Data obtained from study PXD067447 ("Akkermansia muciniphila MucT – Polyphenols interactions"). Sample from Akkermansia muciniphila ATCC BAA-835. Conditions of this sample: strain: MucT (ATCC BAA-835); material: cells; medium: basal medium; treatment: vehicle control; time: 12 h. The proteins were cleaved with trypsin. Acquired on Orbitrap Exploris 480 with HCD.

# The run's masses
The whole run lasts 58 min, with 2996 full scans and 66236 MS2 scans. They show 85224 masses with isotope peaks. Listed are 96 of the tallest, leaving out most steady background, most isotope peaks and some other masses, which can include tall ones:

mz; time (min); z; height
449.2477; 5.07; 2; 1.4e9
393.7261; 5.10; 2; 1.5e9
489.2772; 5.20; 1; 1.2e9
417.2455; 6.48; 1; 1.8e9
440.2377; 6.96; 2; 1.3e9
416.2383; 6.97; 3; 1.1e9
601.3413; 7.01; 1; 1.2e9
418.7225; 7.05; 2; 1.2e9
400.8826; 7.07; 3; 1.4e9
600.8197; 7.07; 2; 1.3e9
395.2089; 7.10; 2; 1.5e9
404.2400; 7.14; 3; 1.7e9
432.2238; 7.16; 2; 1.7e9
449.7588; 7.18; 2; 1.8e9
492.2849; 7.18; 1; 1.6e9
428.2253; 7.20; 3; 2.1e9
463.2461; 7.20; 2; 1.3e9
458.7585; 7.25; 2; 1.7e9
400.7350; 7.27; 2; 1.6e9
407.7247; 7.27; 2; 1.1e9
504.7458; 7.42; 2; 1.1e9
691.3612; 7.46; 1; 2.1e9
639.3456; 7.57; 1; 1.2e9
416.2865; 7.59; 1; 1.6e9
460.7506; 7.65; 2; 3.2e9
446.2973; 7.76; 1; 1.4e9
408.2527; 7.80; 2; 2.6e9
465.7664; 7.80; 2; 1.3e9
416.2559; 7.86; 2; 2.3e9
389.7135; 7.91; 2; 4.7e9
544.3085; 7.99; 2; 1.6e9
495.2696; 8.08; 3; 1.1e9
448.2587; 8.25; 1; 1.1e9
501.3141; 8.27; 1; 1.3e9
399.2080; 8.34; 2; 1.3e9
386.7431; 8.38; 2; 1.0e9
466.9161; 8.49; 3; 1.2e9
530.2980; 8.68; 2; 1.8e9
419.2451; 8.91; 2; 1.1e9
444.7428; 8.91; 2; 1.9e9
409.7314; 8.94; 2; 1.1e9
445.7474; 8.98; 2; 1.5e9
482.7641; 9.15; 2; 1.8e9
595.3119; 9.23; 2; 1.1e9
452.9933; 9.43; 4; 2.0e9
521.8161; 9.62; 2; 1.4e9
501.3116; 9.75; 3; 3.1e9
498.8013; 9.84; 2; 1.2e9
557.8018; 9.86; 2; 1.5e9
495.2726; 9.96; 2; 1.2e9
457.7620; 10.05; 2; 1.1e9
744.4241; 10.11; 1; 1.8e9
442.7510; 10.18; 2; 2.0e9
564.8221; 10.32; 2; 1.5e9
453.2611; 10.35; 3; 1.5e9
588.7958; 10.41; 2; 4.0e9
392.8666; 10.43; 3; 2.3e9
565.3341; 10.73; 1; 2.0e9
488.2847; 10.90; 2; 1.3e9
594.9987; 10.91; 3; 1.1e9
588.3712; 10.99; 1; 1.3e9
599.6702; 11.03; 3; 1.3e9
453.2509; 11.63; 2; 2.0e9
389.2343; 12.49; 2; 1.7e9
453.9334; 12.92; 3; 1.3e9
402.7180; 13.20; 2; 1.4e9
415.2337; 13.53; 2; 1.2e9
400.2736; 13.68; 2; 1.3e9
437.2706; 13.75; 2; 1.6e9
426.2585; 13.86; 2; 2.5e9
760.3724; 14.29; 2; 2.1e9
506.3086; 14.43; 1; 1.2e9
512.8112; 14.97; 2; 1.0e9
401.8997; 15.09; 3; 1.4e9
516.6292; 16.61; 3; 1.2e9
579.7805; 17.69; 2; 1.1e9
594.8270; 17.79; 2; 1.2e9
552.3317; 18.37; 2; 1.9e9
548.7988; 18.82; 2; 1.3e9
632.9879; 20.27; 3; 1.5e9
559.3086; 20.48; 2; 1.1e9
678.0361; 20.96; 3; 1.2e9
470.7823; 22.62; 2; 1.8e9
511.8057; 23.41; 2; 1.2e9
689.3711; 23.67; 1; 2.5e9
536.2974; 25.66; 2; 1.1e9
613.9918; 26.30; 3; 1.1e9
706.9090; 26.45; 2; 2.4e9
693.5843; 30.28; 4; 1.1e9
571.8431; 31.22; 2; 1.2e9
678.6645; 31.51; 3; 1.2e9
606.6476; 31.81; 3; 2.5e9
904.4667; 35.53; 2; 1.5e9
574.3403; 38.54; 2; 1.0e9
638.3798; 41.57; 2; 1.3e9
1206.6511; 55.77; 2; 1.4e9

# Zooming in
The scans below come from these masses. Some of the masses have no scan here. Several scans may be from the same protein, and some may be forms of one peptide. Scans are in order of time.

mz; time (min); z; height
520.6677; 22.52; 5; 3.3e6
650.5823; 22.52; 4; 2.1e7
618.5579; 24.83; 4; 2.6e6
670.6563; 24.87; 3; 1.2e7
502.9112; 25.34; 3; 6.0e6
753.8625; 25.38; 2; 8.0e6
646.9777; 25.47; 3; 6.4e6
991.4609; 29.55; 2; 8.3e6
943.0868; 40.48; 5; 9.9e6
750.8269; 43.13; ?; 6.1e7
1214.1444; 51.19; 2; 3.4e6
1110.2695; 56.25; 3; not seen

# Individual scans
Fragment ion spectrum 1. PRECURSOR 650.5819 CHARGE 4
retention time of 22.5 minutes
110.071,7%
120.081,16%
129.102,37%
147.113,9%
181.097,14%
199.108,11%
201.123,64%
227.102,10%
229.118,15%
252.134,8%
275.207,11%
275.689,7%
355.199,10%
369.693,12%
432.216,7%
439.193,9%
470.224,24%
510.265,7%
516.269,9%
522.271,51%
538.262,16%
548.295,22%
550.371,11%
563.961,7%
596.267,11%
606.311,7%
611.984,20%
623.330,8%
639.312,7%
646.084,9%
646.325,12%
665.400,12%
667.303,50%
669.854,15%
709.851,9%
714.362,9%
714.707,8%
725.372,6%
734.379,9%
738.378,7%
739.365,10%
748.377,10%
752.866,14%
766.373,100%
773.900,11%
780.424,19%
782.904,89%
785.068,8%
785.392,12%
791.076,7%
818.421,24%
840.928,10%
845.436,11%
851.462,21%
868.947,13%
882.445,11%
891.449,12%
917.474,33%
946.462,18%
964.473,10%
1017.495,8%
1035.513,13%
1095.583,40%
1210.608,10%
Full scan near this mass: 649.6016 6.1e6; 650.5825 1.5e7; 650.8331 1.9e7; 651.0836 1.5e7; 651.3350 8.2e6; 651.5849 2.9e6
First choice: DIETHAVPTAPEKDPFADDFKKK (99%)
Source protein: Uncharacterized protein (Amuc_1385, B2UKT6)
Fragment assignments:
110.071  H immonium
120.081  F immonium
129.102  y1-H2O
147.113  y1
181.097  int. PT-H2O
199.108  int. PT
201.123  a2
227.102  int. PE
229.118  b2
275.207  y2
275.689  y4 2+
355.199  int. PEK
432.216  b8 2+
439.193  int. ETHA
470.224  int. PEKD
522.271  y13 3+
548.295  y9 2+
550.371  y4
596.267  b5
611.984  y16 3+
639.312  a6
646.084  p-H2O 4+
646.325  p-NH3 4+
665.400  y5
667.303  b6
669.854  y11 2+
725.372  y12-H2O 2+
734.379  y12 2+
738.378  a7
752.866  b14 2+
766.373  b7
773.900  y13-H2O 2+
780.424  y6
782.904  y13 2+
791.076  y21 3+
818.421  y14 2+
851.462  y7
868.947  y15 2+
917.474  y16 2+
946.462  b9-H2O
964.473  b9
1017.495  b10-H2O
1035.513  b10
1095.583  y9
1210.608  y10

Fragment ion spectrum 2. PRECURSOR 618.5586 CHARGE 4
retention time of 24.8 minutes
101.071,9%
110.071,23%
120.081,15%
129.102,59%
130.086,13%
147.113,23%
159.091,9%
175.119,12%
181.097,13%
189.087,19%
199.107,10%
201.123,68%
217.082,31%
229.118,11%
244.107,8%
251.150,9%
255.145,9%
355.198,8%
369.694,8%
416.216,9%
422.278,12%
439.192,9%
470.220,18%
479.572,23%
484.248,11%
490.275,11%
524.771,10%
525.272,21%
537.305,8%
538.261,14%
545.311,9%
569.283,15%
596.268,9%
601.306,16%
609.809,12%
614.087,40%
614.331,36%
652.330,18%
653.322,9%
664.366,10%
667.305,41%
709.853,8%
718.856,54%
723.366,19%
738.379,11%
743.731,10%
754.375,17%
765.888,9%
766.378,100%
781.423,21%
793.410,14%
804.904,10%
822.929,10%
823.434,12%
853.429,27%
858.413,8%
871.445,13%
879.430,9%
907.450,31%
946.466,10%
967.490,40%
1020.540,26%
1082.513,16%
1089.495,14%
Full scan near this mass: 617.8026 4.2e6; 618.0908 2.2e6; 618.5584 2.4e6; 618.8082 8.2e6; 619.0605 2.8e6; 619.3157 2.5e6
Against scan 1, this peptide measures about 128.09 Da lighter. Recurring here: that scan's b2, b5, b6, b7 and y1. Shifted by that mass: that scan's y4 to 422.278 (y3 here), y5 to 537.305 (y4 here), y6 to 652.330 (y5 here), y7 to 723.366 (y6 here), y9 to 967.490 (y8 here).
First choice: DIETHAVPTAPEKDPFADDFKK (99%)
Source protein: Uncharacterized protein (Amuc_1385, B2UKT6)
Fragment assignments:
110.071  H immonium
120.081  F immonium
129.102  y1-H2O
130.086  y1-NH3
147.113  y1
181.097  int. PT-H2O
199.107  int. PT
201.123  a2
229.118  b2
355.198  int. PEK
422.278  y3
439.192  int. ETHA
479.572  y12 3+
484.248  y8 2+
537.305  y4
569.283  y15 3+
596.268  b5
652.330  y5
667.305  b6
709.853  y12-H2O 2+
718.856  y12 2+
723.366  y6
738.379  a7
754.375  y13 2+
766.378  b7
804.904  y14 2+
853.429  y15 2+
946.466  b9-H2O
967.490  y8
1082.513  y9

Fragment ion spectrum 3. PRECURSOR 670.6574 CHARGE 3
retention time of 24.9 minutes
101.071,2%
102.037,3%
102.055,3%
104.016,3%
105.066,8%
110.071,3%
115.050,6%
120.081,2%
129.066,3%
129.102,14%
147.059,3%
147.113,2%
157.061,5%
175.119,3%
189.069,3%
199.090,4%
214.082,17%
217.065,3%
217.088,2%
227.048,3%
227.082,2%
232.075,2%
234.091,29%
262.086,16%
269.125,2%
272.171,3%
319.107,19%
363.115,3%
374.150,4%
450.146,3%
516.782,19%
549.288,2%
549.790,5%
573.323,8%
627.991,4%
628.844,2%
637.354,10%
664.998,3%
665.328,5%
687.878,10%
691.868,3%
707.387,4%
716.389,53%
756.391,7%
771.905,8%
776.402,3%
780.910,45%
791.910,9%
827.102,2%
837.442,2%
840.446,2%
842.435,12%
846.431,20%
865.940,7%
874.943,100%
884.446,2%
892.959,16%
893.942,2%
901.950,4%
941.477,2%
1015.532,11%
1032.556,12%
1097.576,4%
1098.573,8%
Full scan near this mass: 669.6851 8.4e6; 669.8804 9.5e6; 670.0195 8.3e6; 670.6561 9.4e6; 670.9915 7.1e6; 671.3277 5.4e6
First choice: SC(+71.04)GMEGTQLPSTTAFRPR (75%)
Source protein: DUF4197 domain-containing protein (Amuc_0016, B2UL74), if the peptide is right
Fragment assignments:
101.071  Q immonium
102.055  E immonium
120.081  F immonium
175.119  y1
189.069  int. GM
232.075  int. C(+71.04)G
234.091  a2
262.086  b2
272.171  y2
319.107  b3
363.115  int. C(+71.04)GM
450.146  b4
516.782  y9 2+
573.323  y10 2+
628.844  y11-NH3 2+
637.354  y11 2+
687.878  y12 2+
707.387  y13-H2O 2+
716.389  y13 2+
771.905  y14-H2O 2+
780.910  y14 2+
846.431  y15 2+
865.940  y16-H2O 2+
874.943  y16 2+
1015.532  y9-NH3
1032.556  y9

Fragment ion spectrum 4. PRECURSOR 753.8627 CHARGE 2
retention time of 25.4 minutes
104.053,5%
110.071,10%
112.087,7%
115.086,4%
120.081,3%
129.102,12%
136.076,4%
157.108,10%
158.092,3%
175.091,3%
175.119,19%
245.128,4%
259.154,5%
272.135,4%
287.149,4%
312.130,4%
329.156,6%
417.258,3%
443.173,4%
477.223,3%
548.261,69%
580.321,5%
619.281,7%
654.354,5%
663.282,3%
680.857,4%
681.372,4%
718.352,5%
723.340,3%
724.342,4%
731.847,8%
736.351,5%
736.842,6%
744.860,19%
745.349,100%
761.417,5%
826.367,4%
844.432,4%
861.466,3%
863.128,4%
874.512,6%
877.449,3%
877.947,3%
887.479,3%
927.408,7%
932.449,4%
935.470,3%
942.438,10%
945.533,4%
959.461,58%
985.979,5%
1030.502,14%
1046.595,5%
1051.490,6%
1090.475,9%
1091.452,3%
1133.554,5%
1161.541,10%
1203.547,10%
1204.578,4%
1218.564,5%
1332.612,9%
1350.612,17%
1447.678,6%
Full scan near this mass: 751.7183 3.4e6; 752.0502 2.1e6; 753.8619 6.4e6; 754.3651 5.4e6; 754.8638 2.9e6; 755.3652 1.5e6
First choice: RFLYTYDAMGNR (99%)
Source protein: Uncharacterized protein (Amuc_1385, B2UKT6)
Fragment assignments:
104.053  M immonium
112.087  R-NH3 immonium
120.081  F immonium
136.076  Y immonium
157.108  y1-H2O
158.092  y1-NH3
175.119  y1
272.135  y2-NH3
287.149  b2-NH3
329.156  y3-NH3
417.258  b3
477.223  y4
548.261  y5
580.321  b4
663.282  y6
681.372  b5
744.860  p-H2O 2+
745.349  p-NH3 2+
844.432  b6
927.408  y8
942.438  b7-NH3
959.461  b7
1030.502  b8
1090.475  y9
1161.541  b9
1203.547  y10
1218.564  b10
1332.612  b11
1350.612  y11

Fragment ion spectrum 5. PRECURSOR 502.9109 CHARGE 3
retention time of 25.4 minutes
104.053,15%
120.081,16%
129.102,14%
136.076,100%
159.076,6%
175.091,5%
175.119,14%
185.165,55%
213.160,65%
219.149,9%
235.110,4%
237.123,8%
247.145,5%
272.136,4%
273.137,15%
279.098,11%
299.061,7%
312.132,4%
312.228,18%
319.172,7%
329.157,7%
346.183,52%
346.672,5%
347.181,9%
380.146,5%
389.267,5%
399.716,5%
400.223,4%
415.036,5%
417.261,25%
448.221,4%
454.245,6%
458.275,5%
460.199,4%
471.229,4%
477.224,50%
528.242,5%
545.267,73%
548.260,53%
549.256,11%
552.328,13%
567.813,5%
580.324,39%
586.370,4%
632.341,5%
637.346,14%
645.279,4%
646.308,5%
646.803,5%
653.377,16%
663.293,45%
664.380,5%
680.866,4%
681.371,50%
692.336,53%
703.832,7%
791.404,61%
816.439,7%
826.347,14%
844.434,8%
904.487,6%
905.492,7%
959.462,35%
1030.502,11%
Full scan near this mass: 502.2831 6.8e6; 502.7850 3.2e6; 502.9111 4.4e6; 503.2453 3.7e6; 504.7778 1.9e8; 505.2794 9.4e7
Same neutral mass as scan 4, at another charge and at about the same time. Recurring here: scan 4's b5, b6, b7, b8, y1, y4, y5 and y6.
First choice: RFLYTYDAMGNR (99%)
Source protein: Uncharacterized protein (Amuc_1385, B2UKT6)
Fragment assignments:
104.053  M immonium
120.081  F immonium
136.076  Y immonium
175.119  y1
272.136  y2-NH3
279.098  int. YD
329.157  y3-NH3
346.183  y3
380.146  int. TYD
389.267  a3
417.261  b3
460.199  y4-NH3
471.229  b7-H2O 2+
477.224  y4
548.260  y5
552.328  a4
580.324  b4
645.279  y6-H2O
653.377  a5
663.293  y6
681.371  b5
816.439  a6
826.347  y7
844.434  b6
959.462  b7
1030.502  b8
Another precursor seems to contribute: VLVFPEGSR, charge 2, m/z 502.28; its peaks: b2 213.160, b3 312.228, y3 319.172, y5 545.267, y6 692.336, y7 791.404, y8 904.487

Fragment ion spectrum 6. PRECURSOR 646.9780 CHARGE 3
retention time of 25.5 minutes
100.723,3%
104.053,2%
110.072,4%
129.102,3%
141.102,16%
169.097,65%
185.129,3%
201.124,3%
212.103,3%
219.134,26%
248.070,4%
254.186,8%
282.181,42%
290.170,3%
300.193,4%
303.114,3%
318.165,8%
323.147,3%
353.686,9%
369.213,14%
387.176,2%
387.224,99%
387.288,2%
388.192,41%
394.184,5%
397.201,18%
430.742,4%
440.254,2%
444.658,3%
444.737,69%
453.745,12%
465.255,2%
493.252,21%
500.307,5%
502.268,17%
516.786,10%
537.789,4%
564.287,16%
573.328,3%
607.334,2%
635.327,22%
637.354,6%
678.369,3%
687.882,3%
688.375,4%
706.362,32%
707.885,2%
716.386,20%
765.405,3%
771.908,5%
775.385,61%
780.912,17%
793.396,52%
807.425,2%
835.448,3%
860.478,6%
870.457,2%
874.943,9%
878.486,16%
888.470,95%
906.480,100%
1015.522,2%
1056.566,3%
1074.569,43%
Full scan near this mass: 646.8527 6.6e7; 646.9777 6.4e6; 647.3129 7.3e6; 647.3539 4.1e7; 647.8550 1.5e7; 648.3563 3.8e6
First choice: SCGMEGTQLPSTTAFRPR (90%)
Source protein: DUF4197 domain-containing protein (Amuc_0016, B2UL74)
Fragment assignments:
104.053  M immonium
248.070  b3
516.786  y9 2+
573.328  y10 2+
637.354  y11 2+
687.882  y12 2+
707.885  y13-NH3 2+
716.386  y13 2+
771.908  y14-H2O 2+
780.912  y14 2+
874.943  y16 2+
1015.522  y9-NH3
Another precursor seems to contribute: HGQAVAAASLPALS, charge 2, m/z 646.85; its peaks: y2 219.134, y3 290.170, b3 323.147, y4 387.224, b4 394.184, b5 493.252, y5 500.307, b6 564.287, b7 635.327, b8 706.362, b9 793.396, b10 906.480, b12 1074.569

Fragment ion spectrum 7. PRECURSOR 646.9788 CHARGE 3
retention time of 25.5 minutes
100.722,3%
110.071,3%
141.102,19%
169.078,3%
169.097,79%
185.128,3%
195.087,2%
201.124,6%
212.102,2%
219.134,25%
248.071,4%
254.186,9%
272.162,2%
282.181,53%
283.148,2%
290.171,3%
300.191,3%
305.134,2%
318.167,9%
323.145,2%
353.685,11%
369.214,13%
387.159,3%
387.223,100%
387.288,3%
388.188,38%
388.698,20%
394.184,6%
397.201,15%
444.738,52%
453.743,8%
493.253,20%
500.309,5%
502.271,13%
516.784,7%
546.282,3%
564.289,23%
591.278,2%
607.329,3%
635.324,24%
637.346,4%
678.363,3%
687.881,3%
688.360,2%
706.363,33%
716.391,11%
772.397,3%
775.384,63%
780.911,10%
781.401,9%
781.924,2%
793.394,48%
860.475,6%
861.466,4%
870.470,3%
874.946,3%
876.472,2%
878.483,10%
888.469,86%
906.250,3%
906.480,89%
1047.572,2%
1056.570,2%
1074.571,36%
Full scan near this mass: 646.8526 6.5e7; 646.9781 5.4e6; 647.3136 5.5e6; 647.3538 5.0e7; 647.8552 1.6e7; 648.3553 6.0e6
Same precursor as scan 6 and at about the same time. The peaks in common include that scan's b3, y9 2+, y12 2+, y13 2+, y14 2+ and y16 2+.
First choice: SCGMEGTQLPSTTAFRPR (90%)
Source protein: DUF4197 domain-containing protein (Amuc_0016, B2UL74)
Fragment assignments:
248.071  b3
516.784  y9 2+
687.881  y12 2+
716.391  y13 2+
772.397  y14-NH3 2+
780.911  y14 2+
874.946  y16 2+
Another precursor seems to contribute: HGQAVAAASLPALS, charge 2, m/z 646.85; its peaks: b2 195.087, y2 219.134, y3 290.171, b3 323.145, y4 387.223, b4 394.184, b5 493.253, y5 500.309, b6 564.289, b7 635.324, b8 706.363, b9 793.394, b10 906.480, b12 1074.571

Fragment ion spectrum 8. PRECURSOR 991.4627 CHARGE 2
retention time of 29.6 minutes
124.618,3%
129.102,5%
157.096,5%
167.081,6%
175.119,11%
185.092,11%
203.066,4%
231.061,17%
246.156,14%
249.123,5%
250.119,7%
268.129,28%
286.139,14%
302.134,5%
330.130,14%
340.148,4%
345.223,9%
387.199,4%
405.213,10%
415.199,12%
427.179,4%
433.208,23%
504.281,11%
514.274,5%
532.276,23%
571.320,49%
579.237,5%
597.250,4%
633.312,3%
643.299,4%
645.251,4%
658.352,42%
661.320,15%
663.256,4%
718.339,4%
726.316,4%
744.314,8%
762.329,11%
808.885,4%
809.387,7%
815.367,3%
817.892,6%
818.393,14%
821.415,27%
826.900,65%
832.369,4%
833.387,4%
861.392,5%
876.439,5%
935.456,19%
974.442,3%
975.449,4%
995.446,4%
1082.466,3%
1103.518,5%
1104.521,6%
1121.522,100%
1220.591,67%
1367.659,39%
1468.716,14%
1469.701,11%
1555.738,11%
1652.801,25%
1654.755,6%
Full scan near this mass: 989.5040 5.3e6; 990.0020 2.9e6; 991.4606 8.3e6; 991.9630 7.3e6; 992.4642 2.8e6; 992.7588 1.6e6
First choice: DDVPSTFVEGNYSPEVAR (99%)
Source protein: DUF4197 domain-containing protein (Amuc_0016, B2UL74)
Fragment assignments:
157.096  int. PS-CO
167.081  int. PS-H2O
175.119  y1
185.092  int. PS
203.066  a2
231.061  b2
246.156  y2
249.123  int. TF
268.129  int. PST-H2O
286.139  int. PST
302.134  a3
330.130  b3
345.223  y3
427.179  b4
433.208  int. PSTF
532.276  int. PSTFV
571.320  y5
597.250  b6-H2O
658.352  y6
661.320  int. PSTFVE
744.314  b7-H2O
762.329  b7
817.892  y15-H2O 2+
818.393  y15-NH3 2+
821.415  y7
826.900  y15 2+
861.392  b8
876.439  y16 2+
935.456  y8
975.449  y9-NH3
1103.518  y10-H2O
1104.521  y10-H2O iso1
1121.522  y10
1220.591  y11
1367.659  y12
1468.716  y13
1555.738  y14
1652.801  y15

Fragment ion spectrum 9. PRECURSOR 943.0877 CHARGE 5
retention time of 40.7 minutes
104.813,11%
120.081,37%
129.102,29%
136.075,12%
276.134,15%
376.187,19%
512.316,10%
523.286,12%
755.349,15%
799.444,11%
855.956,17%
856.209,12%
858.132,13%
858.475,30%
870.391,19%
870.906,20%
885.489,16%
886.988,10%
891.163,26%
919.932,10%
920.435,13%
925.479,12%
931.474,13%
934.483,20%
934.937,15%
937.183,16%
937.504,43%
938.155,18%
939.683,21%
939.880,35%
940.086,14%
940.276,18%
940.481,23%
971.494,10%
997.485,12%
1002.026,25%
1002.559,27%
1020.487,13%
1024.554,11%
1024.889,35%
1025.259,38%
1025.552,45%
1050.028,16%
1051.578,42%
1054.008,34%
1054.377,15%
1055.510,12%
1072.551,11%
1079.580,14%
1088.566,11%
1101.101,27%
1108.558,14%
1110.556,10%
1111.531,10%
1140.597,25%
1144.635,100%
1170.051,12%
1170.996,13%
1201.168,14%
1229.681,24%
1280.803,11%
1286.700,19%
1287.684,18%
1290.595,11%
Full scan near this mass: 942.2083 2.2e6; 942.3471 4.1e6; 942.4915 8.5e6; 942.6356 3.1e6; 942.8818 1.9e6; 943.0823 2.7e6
First choice: unassigned

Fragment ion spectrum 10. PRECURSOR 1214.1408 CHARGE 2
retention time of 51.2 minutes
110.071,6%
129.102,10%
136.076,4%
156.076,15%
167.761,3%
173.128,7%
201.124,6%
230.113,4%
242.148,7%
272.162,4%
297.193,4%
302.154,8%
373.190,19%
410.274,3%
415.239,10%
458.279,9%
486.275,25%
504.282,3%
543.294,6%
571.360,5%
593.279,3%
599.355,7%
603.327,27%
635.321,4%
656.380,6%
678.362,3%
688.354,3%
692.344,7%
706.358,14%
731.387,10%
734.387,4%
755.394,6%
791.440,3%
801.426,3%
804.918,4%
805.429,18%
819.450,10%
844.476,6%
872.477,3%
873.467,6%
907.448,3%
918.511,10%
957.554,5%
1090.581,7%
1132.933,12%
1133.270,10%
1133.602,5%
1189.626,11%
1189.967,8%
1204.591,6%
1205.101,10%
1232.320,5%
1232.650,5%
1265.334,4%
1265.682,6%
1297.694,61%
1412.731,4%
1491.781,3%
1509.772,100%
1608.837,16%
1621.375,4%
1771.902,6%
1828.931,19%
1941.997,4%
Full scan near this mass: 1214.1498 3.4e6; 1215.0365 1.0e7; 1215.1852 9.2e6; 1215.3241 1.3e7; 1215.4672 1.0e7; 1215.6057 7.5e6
First choice: AIGMLIGYVPDPNEIIQPIMSR (99%)
Source protein: DUF4197 domain-containing protein (Amuc_0016, B2UL74)
Fragment assignments:
136.076  Y immonium
242.148  b3
302.154  int. IGM
373.190  b4
415.239  int. IGML
458.279  a5
486.275  b5
571.360  a6
599.355  b6
603.327  y5
656.380  b7
731.387  y6
755.394  y13 2+
801.426  b8-H2O
804.918  y14 2+
819.450  b8
844.476  y7
918.511  b9
957.554  y8
1297.694  y11
1412.731  y12
1509.772  y13
1608.837  y14
1771.902  y15
1828.931  y16
1941.997  y17

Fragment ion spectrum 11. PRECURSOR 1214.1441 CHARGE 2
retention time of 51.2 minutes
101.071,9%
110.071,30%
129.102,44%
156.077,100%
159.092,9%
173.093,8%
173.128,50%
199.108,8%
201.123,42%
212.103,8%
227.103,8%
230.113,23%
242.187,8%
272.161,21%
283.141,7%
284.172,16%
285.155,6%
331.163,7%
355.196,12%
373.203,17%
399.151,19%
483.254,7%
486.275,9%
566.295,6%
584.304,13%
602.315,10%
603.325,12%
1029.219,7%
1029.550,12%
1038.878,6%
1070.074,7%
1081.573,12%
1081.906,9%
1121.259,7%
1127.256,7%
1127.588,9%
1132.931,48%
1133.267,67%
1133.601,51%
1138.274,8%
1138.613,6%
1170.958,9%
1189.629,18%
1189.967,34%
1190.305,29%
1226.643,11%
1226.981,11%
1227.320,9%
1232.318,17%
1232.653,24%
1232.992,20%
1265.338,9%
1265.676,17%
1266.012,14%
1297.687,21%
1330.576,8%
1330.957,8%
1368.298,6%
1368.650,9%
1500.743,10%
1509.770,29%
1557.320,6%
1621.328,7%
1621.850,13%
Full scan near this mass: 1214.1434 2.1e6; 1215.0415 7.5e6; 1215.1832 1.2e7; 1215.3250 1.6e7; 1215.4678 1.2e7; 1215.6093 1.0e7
The same precursor as scan 10 and at about the same time. Shared peaks include that scan's b5, y5, y11 and y13.
First choice: AIGMLIGYVPDPNEIIQPIMSR (60%)
Source protein: DUF4197 domain-containing protein (Amuc_0016, B2UL74), if the peptide is right
Fragment assignments:
101.071  Q immonium
486.275  b5
603.325  y5
1297.687  y11
1509.770  y13

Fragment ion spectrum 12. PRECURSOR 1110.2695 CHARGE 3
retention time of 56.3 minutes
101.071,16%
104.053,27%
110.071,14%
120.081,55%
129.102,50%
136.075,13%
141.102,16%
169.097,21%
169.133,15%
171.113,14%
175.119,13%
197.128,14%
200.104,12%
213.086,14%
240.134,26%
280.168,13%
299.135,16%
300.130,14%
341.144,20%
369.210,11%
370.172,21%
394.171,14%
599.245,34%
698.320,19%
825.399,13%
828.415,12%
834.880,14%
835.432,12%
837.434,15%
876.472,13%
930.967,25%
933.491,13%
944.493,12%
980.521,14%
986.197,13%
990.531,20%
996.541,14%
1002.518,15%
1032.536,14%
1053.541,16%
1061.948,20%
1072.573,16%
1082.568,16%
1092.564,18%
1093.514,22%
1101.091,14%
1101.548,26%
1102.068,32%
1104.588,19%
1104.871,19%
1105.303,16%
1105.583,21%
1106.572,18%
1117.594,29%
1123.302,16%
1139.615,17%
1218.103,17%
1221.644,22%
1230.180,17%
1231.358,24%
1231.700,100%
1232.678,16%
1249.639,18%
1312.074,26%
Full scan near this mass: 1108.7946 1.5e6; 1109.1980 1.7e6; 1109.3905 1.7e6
First choice: unassigned

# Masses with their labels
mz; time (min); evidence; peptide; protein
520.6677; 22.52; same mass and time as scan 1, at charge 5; DIETHAVPTAPEKDPFADDFKKK; Uncharacterized protein (B2UKT6)
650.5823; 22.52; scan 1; DIETHAVPTAPEKDPFADDFKKK; Uncharacterized protein (B2UKT6)
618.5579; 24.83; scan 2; DIETHAVPTAPEKDPFADDFKK; Uncharacterized protein (B2UKT6)
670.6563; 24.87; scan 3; SC(+71.04)GMEGTQLPSTTAFRPR (uncertain); DUF4197 domain-containing protein (B2UL74), if the peptide is right
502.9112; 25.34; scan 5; RFLYTYDAMGNR; Uncharacterized protein (B2UKT6)
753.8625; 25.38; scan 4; RFLYTYDAMGNR; Uncharacterized protein (B2UKT6)
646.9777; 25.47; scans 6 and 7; SCGMEGTQLPSTTAFRPR; DUF4197 domain-containing protein (B2UL74)
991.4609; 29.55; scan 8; DDVPSTFVEGNYSPEVAR; DUF4197 domain-containing protein (B2UL74)
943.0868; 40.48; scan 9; no label; -
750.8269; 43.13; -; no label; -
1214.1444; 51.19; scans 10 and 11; AIGMLIGYVPDPNEIIQPIMSR; DUF4197 domain-containing protein (B2UL74)
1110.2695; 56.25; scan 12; no label; -

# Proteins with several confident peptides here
- Scans 1, 2, 4 and 5: 3 peptides of Uncharacterized protein (Amuc_1385, B2UKT6). These scans cover residues 122-133 and 147-169 of its 171 residues.
- Scans 6, 7, 8 and 10: 3 peptides of DUF4197 domain-containing protein (Amuc_0016, B2UL74). These scans cover residues 30-47, 94-115 and 161-178 of its 202 residues. Scans 3 and 11 may belong here too.